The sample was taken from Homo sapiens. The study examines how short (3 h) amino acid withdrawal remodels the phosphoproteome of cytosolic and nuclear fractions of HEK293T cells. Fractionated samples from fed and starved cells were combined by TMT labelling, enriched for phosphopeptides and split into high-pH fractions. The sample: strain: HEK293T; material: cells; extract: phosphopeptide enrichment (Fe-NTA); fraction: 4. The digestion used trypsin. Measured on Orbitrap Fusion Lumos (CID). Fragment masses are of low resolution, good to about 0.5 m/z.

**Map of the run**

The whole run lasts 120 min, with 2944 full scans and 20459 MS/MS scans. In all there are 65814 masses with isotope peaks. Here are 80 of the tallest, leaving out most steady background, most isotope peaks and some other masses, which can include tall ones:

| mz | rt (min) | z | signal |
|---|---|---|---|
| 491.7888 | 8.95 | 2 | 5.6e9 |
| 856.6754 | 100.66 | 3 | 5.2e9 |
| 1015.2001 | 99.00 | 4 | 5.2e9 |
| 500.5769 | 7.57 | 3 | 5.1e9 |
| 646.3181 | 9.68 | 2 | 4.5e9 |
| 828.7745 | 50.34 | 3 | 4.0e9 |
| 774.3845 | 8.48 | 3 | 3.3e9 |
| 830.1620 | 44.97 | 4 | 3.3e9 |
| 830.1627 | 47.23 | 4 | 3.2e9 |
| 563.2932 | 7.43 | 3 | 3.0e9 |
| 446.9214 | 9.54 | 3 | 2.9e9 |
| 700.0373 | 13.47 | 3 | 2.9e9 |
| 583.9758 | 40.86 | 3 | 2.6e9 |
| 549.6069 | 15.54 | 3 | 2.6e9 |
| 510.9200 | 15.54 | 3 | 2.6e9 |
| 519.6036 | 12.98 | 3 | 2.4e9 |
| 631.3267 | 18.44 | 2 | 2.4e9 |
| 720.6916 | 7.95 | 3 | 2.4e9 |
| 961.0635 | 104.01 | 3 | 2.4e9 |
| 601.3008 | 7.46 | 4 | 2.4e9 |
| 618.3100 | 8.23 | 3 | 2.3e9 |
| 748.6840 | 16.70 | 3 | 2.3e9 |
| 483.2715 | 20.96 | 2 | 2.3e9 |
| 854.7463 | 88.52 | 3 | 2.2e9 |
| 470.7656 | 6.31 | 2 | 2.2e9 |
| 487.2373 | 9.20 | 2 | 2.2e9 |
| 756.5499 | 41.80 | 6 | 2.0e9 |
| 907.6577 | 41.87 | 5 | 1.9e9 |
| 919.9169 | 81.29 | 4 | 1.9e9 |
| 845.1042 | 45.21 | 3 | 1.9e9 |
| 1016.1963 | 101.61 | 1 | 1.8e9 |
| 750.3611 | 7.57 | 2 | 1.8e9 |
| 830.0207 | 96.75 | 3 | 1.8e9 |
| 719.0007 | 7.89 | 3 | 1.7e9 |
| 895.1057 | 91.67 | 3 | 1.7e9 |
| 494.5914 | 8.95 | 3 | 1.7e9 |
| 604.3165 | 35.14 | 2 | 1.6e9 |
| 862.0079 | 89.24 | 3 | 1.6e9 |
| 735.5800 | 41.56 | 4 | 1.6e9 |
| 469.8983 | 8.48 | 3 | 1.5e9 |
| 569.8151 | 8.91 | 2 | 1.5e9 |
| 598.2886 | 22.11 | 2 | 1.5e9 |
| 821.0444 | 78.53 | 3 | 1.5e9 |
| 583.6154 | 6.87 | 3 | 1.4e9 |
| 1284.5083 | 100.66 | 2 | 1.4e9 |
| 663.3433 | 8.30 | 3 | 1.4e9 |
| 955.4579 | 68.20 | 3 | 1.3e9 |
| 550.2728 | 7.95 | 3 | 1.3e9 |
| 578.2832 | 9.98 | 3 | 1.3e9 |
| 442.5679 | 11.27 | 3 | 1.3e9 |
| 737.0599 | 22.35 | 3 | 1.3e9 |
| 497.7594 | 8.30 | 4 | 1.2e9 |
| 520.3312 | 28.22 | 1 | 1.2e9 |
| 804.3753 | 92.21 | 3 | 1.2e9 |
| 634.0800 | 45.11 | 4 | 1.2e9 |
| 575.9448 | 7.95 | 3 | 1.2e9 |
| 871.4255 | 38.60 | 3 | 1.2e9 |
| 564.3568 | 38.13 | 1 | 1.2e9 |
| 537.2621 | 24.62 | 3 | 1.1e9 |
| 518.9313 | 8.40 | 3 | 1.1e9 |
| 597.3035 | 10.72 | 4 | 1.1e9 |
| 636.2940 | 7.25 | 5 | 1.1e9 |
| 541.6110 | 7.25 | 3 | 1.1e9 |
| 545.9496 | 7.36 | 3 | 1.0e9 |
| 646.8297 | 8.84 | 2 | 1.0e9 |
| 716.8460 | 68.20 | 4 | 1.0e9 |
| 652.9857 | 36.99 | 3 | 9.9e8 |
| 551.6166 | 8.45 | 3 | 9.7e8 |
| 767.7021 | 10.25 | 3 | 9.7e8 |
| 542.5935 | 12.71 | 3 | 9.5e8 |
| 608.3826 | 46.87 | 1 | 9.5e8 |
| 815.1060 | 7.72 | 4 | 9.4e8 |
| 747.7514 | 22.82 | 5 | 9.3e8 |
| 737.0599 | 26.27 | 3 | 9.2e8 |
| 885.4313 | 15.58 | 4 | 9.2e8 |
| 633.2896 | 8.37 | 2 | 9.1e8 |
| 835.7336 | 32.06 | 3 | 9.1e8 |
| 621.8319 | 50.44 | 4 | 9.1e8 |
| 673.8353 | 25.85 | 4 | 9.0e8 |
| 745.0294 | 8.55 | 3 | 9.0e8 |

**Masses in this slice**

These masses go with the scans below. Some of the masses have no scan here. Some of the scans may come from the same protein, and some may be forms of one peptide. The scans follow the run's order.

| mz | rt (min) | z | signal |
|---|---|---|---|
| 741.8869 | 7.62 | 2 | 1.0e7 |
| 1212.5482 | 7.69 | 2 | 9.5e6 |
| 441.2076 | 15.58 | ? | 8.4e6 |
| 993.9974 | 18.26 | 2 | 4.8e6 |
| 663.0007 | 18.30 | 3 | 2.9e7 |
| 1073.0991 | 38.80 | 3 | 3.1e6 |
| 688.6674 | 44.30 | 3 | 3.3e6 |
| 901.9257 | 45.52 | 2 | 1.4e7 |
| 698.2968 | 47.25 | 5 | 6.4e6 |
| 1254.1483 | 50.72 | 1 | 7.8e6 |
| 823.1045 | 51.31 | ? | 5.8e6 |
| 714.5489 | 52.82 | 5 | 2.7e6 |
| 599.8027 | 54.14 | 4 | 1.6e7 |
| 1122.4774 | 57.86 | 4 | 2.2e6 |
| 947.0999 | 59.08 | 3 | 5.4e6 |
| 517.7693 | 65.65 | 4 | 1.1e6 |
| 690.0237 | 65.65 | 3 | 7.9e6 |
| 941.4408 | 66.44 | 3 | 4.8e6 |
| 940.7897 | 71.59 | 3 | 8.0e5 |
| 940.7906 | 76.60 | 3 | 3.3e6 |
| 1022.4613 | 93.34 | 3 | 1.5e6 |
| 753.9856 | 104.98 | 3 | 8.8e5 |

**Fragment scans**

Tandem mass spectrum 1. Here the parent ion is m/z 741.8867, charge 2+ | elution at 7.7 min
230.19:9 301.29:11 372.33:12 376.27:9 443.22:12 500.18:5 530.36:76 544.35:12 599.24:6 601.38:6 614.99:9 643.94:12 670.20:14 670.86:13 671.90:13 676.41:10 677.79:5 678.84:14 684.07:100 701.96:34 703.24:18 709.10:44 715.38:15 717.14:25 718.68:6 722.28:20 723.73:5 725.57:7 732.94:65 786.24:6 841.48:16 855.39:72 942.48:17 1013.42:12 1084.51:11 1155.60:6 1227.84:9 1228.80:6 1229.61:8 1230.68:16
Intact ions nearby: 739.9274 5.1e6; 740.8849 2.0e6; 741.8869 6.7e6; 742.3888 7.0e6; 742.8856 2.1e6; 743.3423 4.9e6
Hits:
1) (tmt)-AAATGNAS(ph)PGK(tmt), very strong
Identified fragments: 301.29 (b1); 372.33 (b2); 376.27 (y1); 443.22 (b3); 530.36 (y3); 544.35 (b4); 599.24 (y4-H3PO4); 601.38 (b5); 715.38 (b6); 732.94 (precursor-H2O 2+); 841.48 (y7-H3PO4); 855.39 (b8-H3PO4); 942.48 (y8-H3PO4); 1013.42 (y9-H3PO4); 1084.51 (y10-H3PO4)

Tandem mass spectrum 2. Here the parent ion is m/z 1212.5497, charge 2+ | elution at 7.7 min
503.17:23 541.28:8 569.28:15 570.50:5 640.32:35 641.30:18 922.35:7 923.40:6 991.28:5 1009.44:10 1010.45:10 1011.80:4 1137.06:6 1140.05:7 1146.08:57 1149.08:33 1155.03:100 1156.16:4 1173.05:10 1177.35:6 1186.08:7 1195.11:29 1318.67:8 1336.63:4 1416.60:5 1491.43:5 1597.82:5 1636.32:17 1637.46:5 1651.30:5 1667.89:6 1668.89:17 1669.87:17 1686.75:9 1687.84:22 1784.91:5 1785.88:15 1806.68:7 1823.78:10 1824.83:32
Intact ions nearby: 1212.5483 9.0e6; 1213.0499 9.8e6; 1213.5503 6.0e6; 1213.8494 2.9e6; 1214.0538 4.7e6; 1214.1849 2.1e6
Hits:
1) (tmt)-GGPGAAPGGASPASSSSAASS(ph)PSSGR, moderate
2) (tmt)-GGPGAAPGGASPASSSSAAS(ph)SPSSGR, very weak
The doubt is over which residue is modified.
Identified fragments for the first candidate: 503.17 (y5); 541.28 (a5); 569.28 (b5); 640.32 (b6); 641.30 (b6 iso1); 922.35 (b10); 1009.44 (b11); 1318.67 (y14); 1667.89 (b19); 1686.75 (y20-H3PO4); 1687.84 (y19); 1823.78 (b21-H3PO4)

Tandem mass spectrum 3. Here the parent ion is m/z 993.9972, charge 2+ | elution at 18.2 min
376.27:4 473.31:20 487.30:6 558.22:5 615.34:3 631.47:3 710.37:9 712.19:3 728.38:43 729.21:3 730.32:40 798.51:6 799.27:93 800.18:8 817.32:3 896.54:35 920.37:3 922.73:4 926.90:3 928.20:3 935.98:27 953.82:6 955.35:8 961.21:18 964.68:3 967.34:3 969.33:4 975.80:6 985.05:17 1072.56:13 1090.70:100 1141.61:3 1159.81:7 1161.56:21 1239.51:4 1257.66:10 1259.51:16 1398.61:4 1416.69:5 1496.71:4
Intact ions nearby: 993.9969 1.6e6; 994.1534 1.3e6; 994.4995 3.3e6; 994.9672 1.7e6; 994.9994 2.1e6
Hits:
1) (tmt)-QEAGDS(ph)PPPAPGTPK(tmt), very strong
Identified fragments: 376.27 (y1); 473.31 (y2); 487.30 (b2); 558.22 (b3); 615.34 (b4); 631.47 (y4); 710.37 (y5-H2O); 712.19 (b5-H2O); 728.38 (y5); 729.21 (y5 iso1); 730.32 (b5); 799.27 (b6-H3PO4); 800.18 (b6-H3PO4 iso1); 896.54 (y7); 985.05 (precursor-H2O 2+); 1072.56 (y9-H2O); 1090.70 (y9); 1159.81 (y10-H3PO4); 1161.56 (b10-H3PO4); 1239.51 (y10-H2O); 1257.66 (y10); 1259.51 (b10); 1416.69 (b13-H3PO4); 1496.71 (b13-H2O)

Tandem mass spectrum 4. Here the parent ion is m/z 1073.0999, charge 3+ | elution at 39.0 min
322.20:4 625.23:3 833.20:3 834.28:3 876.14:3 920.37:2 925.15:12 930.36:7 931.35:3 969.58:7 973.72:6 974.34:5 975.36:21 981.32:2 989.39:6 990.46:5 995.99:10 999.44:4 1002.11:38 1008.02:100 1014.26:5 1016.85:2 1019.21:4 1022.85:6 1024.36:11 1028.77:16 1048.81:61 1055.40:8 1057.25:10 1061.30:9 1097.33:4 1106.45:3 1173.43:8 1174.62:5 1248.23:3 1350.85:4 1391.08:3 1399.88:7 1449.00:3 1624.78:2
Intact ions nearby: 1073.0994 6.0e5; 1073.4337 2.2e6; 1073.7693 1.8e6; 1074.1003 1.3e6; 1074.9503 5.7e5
Hits:
1) (tmt)-VDSSTNSSPS(ph)PQQS(ph)ESLS(ph)PAHTSDFR, very weak
2) (tmt)-VDSSTNSS(ph)PSPQQS(ph)ESLS(ph)PAHTSDFR, very weak
3) (tmt)-VDSSTNSSPS(ph)PQQSES(ph)LS(ph)PAHTSDFR, very weak
The doubt is over which residue is modified.
Identified fragments for the first candidate: 322.20 (y2); 625.23 (y5); 920.37 (b7); 925.15 (y16-H3PO4 2+ or y15 2+); 930.36 (y8); 931.35 (y8 iso1); 989.39 (b8-H2O); 999.44 (y9-H3PO4); 1048.81 (y17-H2O 2+ or y17-NH3 2+); 1057.25 (y17 2+ or y18-H3PO4 2+); 1061.30 (b17 2+); 1173.43 (b10-H3PO4); 1174.62 (b10-H3PO4 iso1); 1248.23 (b21-H3PO4 2+); 1391.08 (b23 2+); 1399.88 (b24-H3PO4 2+); 1624.78 (b13)

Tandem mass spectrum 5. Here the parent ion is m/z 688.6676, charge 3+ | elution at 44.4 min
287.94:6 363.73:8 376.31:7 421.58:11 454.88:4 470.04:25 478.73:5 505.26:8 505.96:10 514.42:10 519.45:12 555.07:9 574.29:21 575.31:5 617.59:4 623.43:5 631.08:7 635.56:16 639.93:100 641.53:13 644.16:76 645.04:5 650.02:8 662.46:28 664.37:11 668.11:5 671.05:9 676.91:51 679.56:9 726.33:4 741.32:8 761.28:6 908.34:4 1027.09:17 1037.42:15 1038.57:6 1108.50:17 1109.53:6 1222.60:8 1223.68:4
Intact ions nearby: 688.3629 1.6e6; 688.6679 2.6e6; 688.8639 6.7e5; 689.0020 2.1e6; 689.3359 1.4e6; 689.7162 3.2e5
Hits:
1) (tmt)-STVEDFEANTS(ph)PTK(tmt), very strong
Identified fragments: 376.31 (y1); 421.58 (y5 2+); 478.73 (y6 2+); 505.26 (y7-H2O 2+); 514.42 (y7 2+); 519.45 (b7 2+); 555.07 (b8 2+); 574.29 (y3); 575.31 (y3 iso1); 662.46 (b10 2+); 741.32 (y4); 761.28 (b5); 908.34 (b6); 1037.42 (b7); 1038.57 (b7 iso1); 1108.50 (b8); 1109.53 (b8 iso1); 1222.60 (b9); 1223.68 (b9 iso1)

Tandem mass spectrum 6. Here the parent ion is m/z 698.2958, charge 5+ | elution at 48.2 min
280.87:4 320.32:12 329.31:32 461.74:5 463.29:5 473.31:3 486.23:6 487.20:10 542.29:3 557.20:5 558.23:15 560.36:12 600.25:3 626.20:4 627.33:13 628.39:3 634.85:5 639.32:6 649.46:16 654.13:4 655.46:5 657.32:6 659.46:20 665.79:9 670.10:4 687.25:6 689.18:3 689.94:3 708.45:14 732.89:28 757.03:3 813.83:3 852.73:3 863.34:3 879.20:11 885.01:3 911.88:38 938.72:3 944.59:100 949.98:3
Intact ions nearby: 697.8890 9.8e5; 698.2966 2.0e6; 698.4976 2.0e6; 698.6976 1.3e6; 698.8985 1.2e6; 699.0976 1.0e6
Hits: no confident match

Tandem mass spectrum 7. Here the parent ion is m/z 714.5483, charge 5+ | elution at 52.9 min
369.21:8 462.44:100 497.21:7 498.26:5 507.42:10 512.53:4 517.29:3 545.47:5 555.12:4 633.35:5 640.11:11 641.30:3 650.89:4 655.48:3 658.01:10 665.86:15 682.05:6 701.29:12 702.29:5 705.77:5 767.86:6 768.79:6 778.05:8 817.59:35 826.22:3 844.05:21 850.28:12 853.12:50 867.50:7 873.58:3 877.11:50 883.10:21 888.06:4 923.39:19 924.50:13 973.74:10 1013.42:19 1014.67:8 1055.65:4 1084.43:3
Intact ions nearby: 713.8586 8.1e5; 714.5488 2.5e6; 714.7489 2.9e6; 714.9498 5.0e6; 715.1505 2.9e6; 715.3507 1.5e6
Hits:
1) (tmt)-GTEPSPGGTPQPSRPVS(ph)PAGPPEGVPEEAQPPR, moderate
2) (tmt)-GTEPSPGGTPQPS(ph)RPVSPAGPPEGVPEEAQPPR, very weak
The doubt is over which residue is modified.
Identified fragments for the first candidate: 369.21 (y3); 462.44 (y8 2+); 497.21 (y4); 507.42 (b9 2+); 517.29 (b3); 701.29 (b5); 702.29 (b5 iso1); 826.22 (y7); 853.12 (y24 3+); 888.06 (b16 2+); 923.39 (y8); 924.50 (y8 iso1); 1013.42 (b9); 1055.65 (b19 2+); 1084.43 (b20 2+)

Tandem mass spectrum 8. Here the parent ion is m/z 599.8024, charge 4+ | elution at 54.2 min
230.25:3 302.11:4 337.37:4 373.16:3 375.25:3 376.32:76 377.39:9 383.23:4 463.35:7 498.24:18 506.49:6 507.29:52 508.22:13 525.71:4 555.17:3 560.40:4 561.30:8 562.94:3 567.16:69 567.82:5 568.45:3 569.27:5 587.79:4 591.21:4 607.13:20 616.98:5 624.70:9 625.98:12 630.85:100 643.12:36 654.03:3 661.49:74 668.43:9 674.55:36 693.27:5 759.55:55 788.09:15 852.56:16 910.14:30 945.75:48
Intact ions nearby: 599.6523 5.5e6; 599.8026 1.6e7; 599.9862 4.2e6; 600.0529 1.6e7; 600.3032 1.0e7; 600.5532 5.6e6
Hits:
1) (tmt)-EERS(ph)PQTLAPVGEDAMK(tmt), moderate
2) (tmt)-EERSPQT(ph)LAPVGEDAMK(tmt), very weak
The doubt is over which residue is modified.
Identified fragments for the first candidate: 376.32 (y1); 377.39 (y1 iso1); 507.29 (y2); 508.22 (y2 iso1); 561.30 (y3-NH3); 569.27 (b7 2+); 625.98 (b8 2+); 661.49 (b9 2+); 693.27 (y4); 759.55 (b11 2+); 788.09 (b12 2+); 852.56 (b13 2+); 910.14 (b14 2+); 945.75 (b15 2+)

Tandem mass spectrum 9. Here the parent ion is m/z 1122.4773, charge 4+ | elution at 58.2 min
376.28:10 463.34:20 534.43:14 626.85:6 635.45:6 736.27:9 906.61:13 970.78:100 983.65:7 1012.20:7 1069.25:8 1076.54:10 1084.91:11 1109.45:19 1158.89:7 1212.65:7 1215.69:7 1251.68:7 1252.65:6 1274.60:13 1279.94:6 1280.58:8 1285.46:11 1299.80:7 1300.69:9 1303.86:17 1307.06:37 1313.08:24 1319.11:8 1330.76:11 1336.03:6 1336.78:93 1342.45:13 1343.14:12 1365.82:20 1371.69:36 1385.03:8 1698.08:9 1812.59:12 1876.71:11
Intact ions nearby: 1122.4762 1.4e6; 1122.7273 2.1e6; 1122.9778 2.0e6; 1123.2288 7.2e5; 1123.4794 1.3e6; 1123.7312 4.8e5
Hits:
1) (tmt)-TINNQHSVESQDNDQPDYDS(ph)VAS(ph)DEDTDLETTASK(tmt), very weak
2) (tmt)-TINNQHSVESQDNDQPDYDS(ph)VASDEDT(ph)DLETTASK(tmt), very weak
3) (tmt)-TINNQHSVESQDNDQPDYDSVAS(ph)DEDT(ph)DLETTASK(tmt), very weak
4) (tmt)-TINNQHSVESQDNDQPDYDS(ph)VASDEDTDLET(ph)TASK(tmt), very weak
The doubt is over which residue is modified.
Identified fragments for the first candidate: 376.28 (y1); 463.34 (y2); 534.43 (y3); 626.85 (b9 2+); 635.45 (y4); 736.27 (y5); 906.61 (b14 2+); 970.78 (b15 2+); 1076.54 (b17 2+ or y8-NH3); 1215.69 (b19 2+); 1274.60 (y20 2+); 1299.80 (b21-H3PO4 2+); 1698.08 (b27 2+); 1876.71 (b30 2+)

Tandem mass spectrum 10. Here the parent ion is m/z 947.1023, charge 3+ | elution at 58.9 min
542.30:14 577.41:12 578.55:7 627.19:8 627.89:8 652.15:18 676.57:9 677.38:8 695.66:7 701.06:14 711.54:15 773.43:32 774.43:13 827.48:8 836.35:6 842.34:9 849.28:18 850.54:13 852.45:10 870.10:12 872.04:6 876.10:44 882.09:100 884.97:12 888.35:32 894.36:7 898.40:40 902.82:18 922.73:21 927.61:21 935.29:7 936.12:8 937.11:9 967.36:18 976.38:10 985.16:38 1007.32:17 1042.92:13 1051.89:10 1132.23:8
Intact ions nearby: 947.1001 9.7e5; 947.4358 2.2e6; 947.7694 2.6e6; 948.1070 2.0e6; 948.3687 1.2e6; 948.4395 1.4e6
Hits:
1) (tmt)-RSS(ph)PDDGNDVSPYSLS(ph)PVSNK(tmt), moderate
2) (tmt)-RS(ph)SPDDGNDVSPYSLS(ph)PVSNK(tmt), very weak
3) (tmt)-RSS(ph)PDDGNDVSPYS(ph)LSPVSNK(tmt), very weak
The doubt is over which residue is modified.
Identified fragments for the first candidate: 542.30 (b3-H3PO4); 577.41 (y3); 627.19 (b9 2+); 652.15 (y10-H3PO4 2+ or y9 2+); 676.57 (y4); 695.66 (y11-H3PO4 2+); 701.06 (y10 2+); 711.54 (b11-H2O 2+); 773.43 (y5); 774.43 (y5 iso1); 850.54 (b13 2+); 852.45 (b5); 884.97 (b14-H2O 2+); 888.35 (y15-H3PO4 2+); 894.36 (b14 2+); 937.11 (y15 2+); 967.36 (b6); 985.16 (b16-H3PO4 2+); 1007.32 (b7-NH3); 1051.89 (y17 2+ or y18-H3PO4 2+); 1132.23 (b18 2+)

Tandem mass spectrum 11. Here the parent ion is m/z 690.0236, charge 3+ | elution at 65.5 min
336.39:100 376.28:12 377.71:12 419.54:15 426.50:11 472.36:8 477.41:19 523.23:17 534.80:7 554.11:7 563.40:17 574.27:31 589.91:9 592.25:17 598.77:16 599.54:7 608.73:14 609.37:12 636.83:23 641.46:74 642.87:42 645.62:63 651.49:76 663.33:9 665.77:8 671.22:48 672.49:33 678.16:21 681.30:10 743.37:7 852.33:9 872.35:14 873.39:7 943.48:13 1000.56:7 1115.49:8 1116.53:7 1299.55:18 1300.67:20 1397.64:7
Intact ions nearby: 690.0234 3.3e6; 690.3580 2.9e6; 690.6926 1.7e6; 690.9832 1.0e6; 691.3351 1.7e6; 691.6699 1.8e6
Hits:
1) (tmt)-VLDSVEAGDTT(ph)PPTK(tmt), very strong
Identified fragments: 336.39 (y4 2+); 376.28 (y1); 377.71 (y5-H3PO4 2+); 472.36 (b7 2+); 477.41 (y2 or y6 2+); 534.80 (y7 2+); 554.11 (y8-H2O 2+); 563.40 (y8 2+); 574.27 (y3); 589.91 (y9-H2O 2+); 598.77 (y9 2+); 608.73 (b10 2+); 663.33 (y10 2+); 671.22 (y4); 743.37 (b5); 852.33 (y5); 872.35 (b6); 873.39 (b6 iso1); 943.48 (b7); 1000.56 (b8); 1115.49 (b9); 1116.53 (b9 iso1); 1299.55 (b11-H3PO4); 1397.64 (b11)

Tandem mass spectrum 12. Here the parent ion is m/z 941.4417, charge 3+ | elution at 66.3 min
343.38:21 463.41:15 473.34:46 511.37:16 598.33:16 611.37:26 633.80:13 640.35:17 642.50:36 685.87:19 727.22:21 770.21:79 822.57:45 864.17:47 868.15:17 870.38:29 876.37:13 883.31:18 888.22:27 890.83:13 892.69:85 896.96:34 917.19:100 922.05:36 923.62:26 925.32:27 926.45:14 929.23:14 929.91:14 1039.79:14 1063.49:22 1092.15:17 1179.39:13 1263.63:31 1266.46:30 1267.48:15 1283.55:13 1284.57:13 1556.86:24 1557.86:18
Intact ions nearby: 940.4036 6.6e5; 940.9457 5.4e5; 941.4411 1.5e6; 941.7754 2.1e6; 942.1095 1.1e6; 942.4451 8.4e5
Hits:
1) (tmt)-LPASPSGSEDLSSVSSS(ph)PTSS(ph)PK(tmt), moderate
2) (tmt)-LPASPSGSEDLSSVSS(ph)SPTSS(ph)PK(tmt), very weak
The doubt is over which residue is modified.
Identified fragments for the first candidate: 343.38 (b1); 463.41 (y6 2+); 473.34 (y2); 511.37 (b3); 598.33 (b4); 640.35 (y3); 642.50 (b11 2+); 685.87 (b12 2+); 727.22 (y4 or y11 2+); 770.21 (y12 2+ or b14-H2O 2+); 822.57 (b15 2+); 925.32 (y6); 1092.15 (b20 2+); 1179.39 (y8); 1266.46 (y9); 1267.48 (y9 iso1); 1283.55 (b11); 1556.86 (b14); 1557.86 (b14 iso1)

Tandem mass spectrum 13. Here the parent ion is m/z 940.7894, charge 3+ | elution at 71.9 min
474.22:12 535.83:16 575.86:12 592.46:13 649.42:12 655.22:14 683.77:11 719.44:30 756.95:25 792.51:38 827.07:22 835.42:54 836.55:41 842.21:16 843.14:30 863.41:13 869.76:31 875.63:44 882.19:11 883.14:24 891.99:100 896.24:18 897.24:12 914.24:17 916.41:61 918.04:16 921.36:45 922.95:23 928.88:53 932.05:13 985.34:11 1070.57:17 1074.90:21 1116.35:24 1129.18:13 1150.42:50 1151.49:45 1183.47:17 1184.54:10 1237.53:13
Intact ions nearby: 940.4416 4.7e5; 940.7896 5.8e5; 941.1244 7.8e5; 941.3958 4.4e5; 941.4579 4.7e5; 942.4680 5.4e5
Hits:
1) (tmt)-EIGGGEAGAVIGGSAGASPPSTLT(ph)PDSR, moderate
2) (tmt)-EIGGGEAGAVIGGSAGASPPSTLTPDS(ph)R, very weak
The doubt is over which residue is modified.
Identified fragments for the first candidate: 474.22 (y4); 575.86 (y10 2+); 592.46 (b11 2+); 655.22 (y5); 683.77 (b14-H2O 2+ or y13 2+); 756.95 (b16 2+); 792.51 (b17 2+); 827.07 (y18-H3PO4 2+ or b18-H2O 2+); 843.14 (b7); 875.63 (y18 2+ or b19-H2O 2+); 1070.57 (b10); 1150.42 (y10); 1151.49 (y10 iso1); 1183.47 (b11); 1184.54 (b11 iso1); 1237.53 (y11)

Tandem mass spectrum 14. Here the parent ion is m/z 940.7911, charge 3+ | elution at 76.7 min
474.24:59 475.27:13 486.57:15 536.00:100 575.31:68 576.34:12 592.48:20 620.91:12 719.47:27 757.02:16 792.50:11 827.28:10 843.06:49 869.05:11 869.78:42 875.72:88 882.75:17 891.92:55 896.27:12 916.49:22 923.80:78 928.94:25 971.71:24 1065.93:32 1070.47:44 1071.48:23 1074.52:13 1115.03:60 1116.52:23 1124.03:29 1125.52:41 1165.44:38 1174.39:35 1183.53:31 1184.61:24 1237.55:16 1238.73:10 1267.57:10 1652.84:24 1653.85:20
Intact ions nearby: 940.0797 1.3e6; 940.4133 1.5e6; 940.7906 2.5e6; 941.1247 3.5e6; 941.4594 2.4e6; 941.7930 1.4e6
Hits:
1) (tmt)-EIGGGEAGAVIGGSAGASPPS(ph)TLTPDSR, very weak
2) (tmt)-EIGGGEAGAVIGGSAGAS(ph)PPSTLTPDSR, very weak
3) (tmt)-EIGGGEAGAVIGGSAGASPPST(ph)LTPDSR, very weak
The doubt is over which residue is modified.
Identified fragments for the first candidate: 474.24 (y4); 475.27 (y4 iso1); 536.00 (b10 2+); 575.31 (y5); 576.34 (y5 iso1); 592.48 (b11 2+); 620.91 (b12 2+); 757.02 (b16 2+); 792.50 (b17 2+); 875.72 (y18 2+ or b19-H2O 2+); 916.49 (y19-H2O 2+); 923.80 (b20-H2O 2+); 971.71 (b9); 1070.47 (b10); 1071.48 (b10 iso1); 1074.52 (b23-H3PO4 2+); 1124.03 (b23 2+); 1125.52 (b24-H3PO4 2+); 1174.39 (b24 2+); 1183.53 (b11); 1184.61 (b11 iso1); 1237.55 (y11); 1238.73 (y11 iso1); 1267.57 (y13-H3PO4); 1652.84 (y18-H3PO4 or b18-H2O)

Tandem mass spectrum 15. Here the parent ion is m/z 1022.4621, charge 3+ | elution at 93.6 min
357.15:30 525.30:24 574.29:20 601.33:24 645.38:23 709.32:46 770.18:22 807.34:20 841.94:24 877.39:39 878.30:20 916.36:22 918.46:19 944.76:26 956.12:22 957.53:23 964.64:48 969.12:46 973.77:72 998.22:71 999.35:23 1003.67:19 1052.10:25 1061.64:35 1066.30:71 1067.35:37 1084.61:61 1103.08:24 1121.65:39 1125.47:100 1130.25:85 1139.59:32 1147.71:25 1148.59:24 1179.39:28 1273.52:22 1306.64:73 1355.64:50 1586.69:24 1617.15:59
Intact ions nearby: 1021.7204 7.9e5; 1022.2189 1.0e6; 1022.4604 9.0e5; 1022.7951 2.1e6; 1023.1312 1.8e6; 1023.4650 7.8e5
Hits:
1) (tmt)-STS(ph)PSDSLPC(cam)SLAGS(ph)PAPSPAPSPAPAGL, very weak
2) (tmt)-STSPS(ph)DSLPC(cam)SLAGS(ph)PAPSPAPSPAPAGL, very weak
3) (tmt)-STS(ph)PSDSLPC(cam)SLAGSPAPS(ph)PAPSPAPAGL, very weak
4) (tmt)-STSPSDS(ph)LPC(cam)SLAGS(ph)PAPSPAPSPAPAGL, very weak
The doubt is over which residue is modified.
Identified fragments for the first candidate: 357.15 (y4); 525.30 (y6); 709.32 (y8); 877.39 (y10); 878.30 (y10 iso1); 918.46 (b16-H3PO4 2+); 964.64 (y11); 1061.64 (y12); 1084.61 (b8); 1130.25 (b21-H3PO4 2+); 1179.39 (b21 2+)

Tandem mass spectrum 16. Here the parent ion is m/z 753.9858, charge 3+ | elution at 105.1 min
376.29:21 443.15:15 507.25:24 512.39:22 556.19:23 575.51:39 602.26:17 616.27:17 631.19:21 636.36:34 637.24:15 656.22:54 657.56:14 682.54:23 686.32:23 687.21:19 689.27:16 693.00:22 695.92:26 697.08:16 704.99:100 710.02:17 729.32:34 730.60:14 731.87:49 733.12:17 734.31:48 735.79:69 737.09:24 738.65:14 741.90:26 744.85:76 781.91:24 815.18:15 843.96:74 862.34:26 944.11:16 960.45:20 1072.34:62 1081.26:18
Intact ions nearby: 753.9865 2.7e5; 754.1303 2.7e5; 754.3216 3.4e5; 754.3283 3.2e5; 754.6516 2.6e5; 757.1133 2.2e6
Hits:
1) (ac)-MEASLGIQMDEPMAFS(ph)PQR, strong
Identified fragments: 443.15 (b4-H2O); 507.25 (y8 2+); 556.19 (b5-H2O); 616.27 (y5-H3PO4); 631.19 (b6); 710.02 (y12-H3PO4 2+); 729.32 (b13-H2O 2+); 738.65 (b13 2+); 815.18 (y13 2+); 843.96 (y14 2+); 944.11 (y16 2+)

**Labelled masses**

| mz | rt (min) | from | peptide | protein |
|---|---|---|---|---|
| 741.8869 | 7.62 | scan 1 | (tmt)-AAATGNAS(ph)PGK(tmt) | KDM1B |
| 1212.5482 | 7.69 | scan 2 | (tmt)-GGPGAAPGGASPASSSSAASS(ph)PSSGR (uncertain) | KLF16, if the peptide is right |
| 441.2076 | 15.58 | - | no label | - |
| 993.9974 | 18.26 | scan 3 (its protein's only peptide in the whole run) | (tmt)-QEAGDS(ph)PPPAPGTPK(tmt) | TAF6 (rests on one peptide) |
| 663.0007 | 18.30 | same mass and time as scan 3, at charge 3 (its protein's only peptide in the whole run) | (tmt)-QEAGDS(ph)PPPAPGTPK(tmt) | TAF6 (rests on one peptide) |
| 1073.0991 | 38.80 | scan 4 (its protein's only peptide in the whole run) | (tmt)-VDSSTNSSPS(ph)PQQS(ph)ESLS(ph)PAHTSDFR (only a guess) | BCL7B, if the peptide is right (rests on one peptide) |
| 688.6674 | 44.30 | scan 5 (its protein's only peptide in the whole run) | (tmt)-STVEDFEANTS(ph)PTK(tmt) | FAM171B (rests on one peptide) |
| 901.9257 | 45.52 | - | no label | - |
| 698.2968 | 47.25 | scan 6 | no label | - |
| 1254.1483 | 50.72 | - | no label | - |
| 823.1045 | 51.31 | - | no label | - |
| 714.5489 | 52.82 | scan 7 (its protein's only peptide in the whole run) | (tmt)-GTEPSPGGTPQPSRPVS(ph)PAGPPEGVPEEAQPPR (site uncertain) | BCL7C (rests on one peptide) |
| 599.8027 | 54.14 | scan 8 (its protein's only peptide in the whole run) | (tmt)-EERS(ph)PQTLAPVGEDAMK(tmt) (site uncertain) | SYMPK (rests on one peptide) |
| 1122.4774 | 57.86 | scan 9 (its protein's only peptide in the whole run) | (tmt)-TINNQHSVESQDNDQPDYDS(ph)VAS(ph)DEDTDLETTASK(tmt) (only a guess) | GIT2, if the peptide is right (rests on one peptide) |
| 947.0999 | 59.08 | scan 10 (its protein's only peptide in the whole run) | (tmt)-RSS(ph)PDDGNDVSPYSLS(ph)PVSNK(tmt) (site uncertain) | FZR1 (rests on one peptide) |
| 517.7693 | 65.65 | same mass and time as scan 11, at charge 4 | (tmt)-VLDSVEAGDTT(ph)PPTK(tmt) | PHACTR4 |
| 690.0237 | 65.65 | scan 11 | (tmt)-VLDSVEAGDTT(ph)PPTK(tmt) | PHACTR4 |
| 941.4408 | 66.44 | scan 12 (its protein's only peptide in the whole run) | (tmt)-LPASPSGSEDLSSVSSS(ph)PTSS(ph)PK(tmt) (site uncertain) | KANSL3 (rests on one peptide) |
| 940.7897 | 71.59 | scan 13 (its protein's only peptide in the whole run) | (tmt)-EIGGGEAGAVIGGSAGASPPSTLT(ph)PDSR (uncertain) | MCL1, if the peptide is right (rests on one peptide) |
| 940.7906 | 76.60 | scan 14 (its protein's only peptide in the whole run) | (tmt)-EIGGGEAGAVIGGSAGASPPS(ph)TLTPDSR (site uncertain) | MCL1 (rests on one peptide) |
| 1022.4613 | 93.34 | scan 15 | (tmt)-STS(ph)PSDSLPC(cam)SLAGS(ph)PAPSPAPSPAPAGL (only a guess) | KLF16, if the peptide is right |
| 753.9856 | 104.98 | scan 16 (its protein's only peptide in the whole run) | (ac)-MEASLGIQMDEPMAFS(ph)PQR | CDC7 (rests on one peptide) |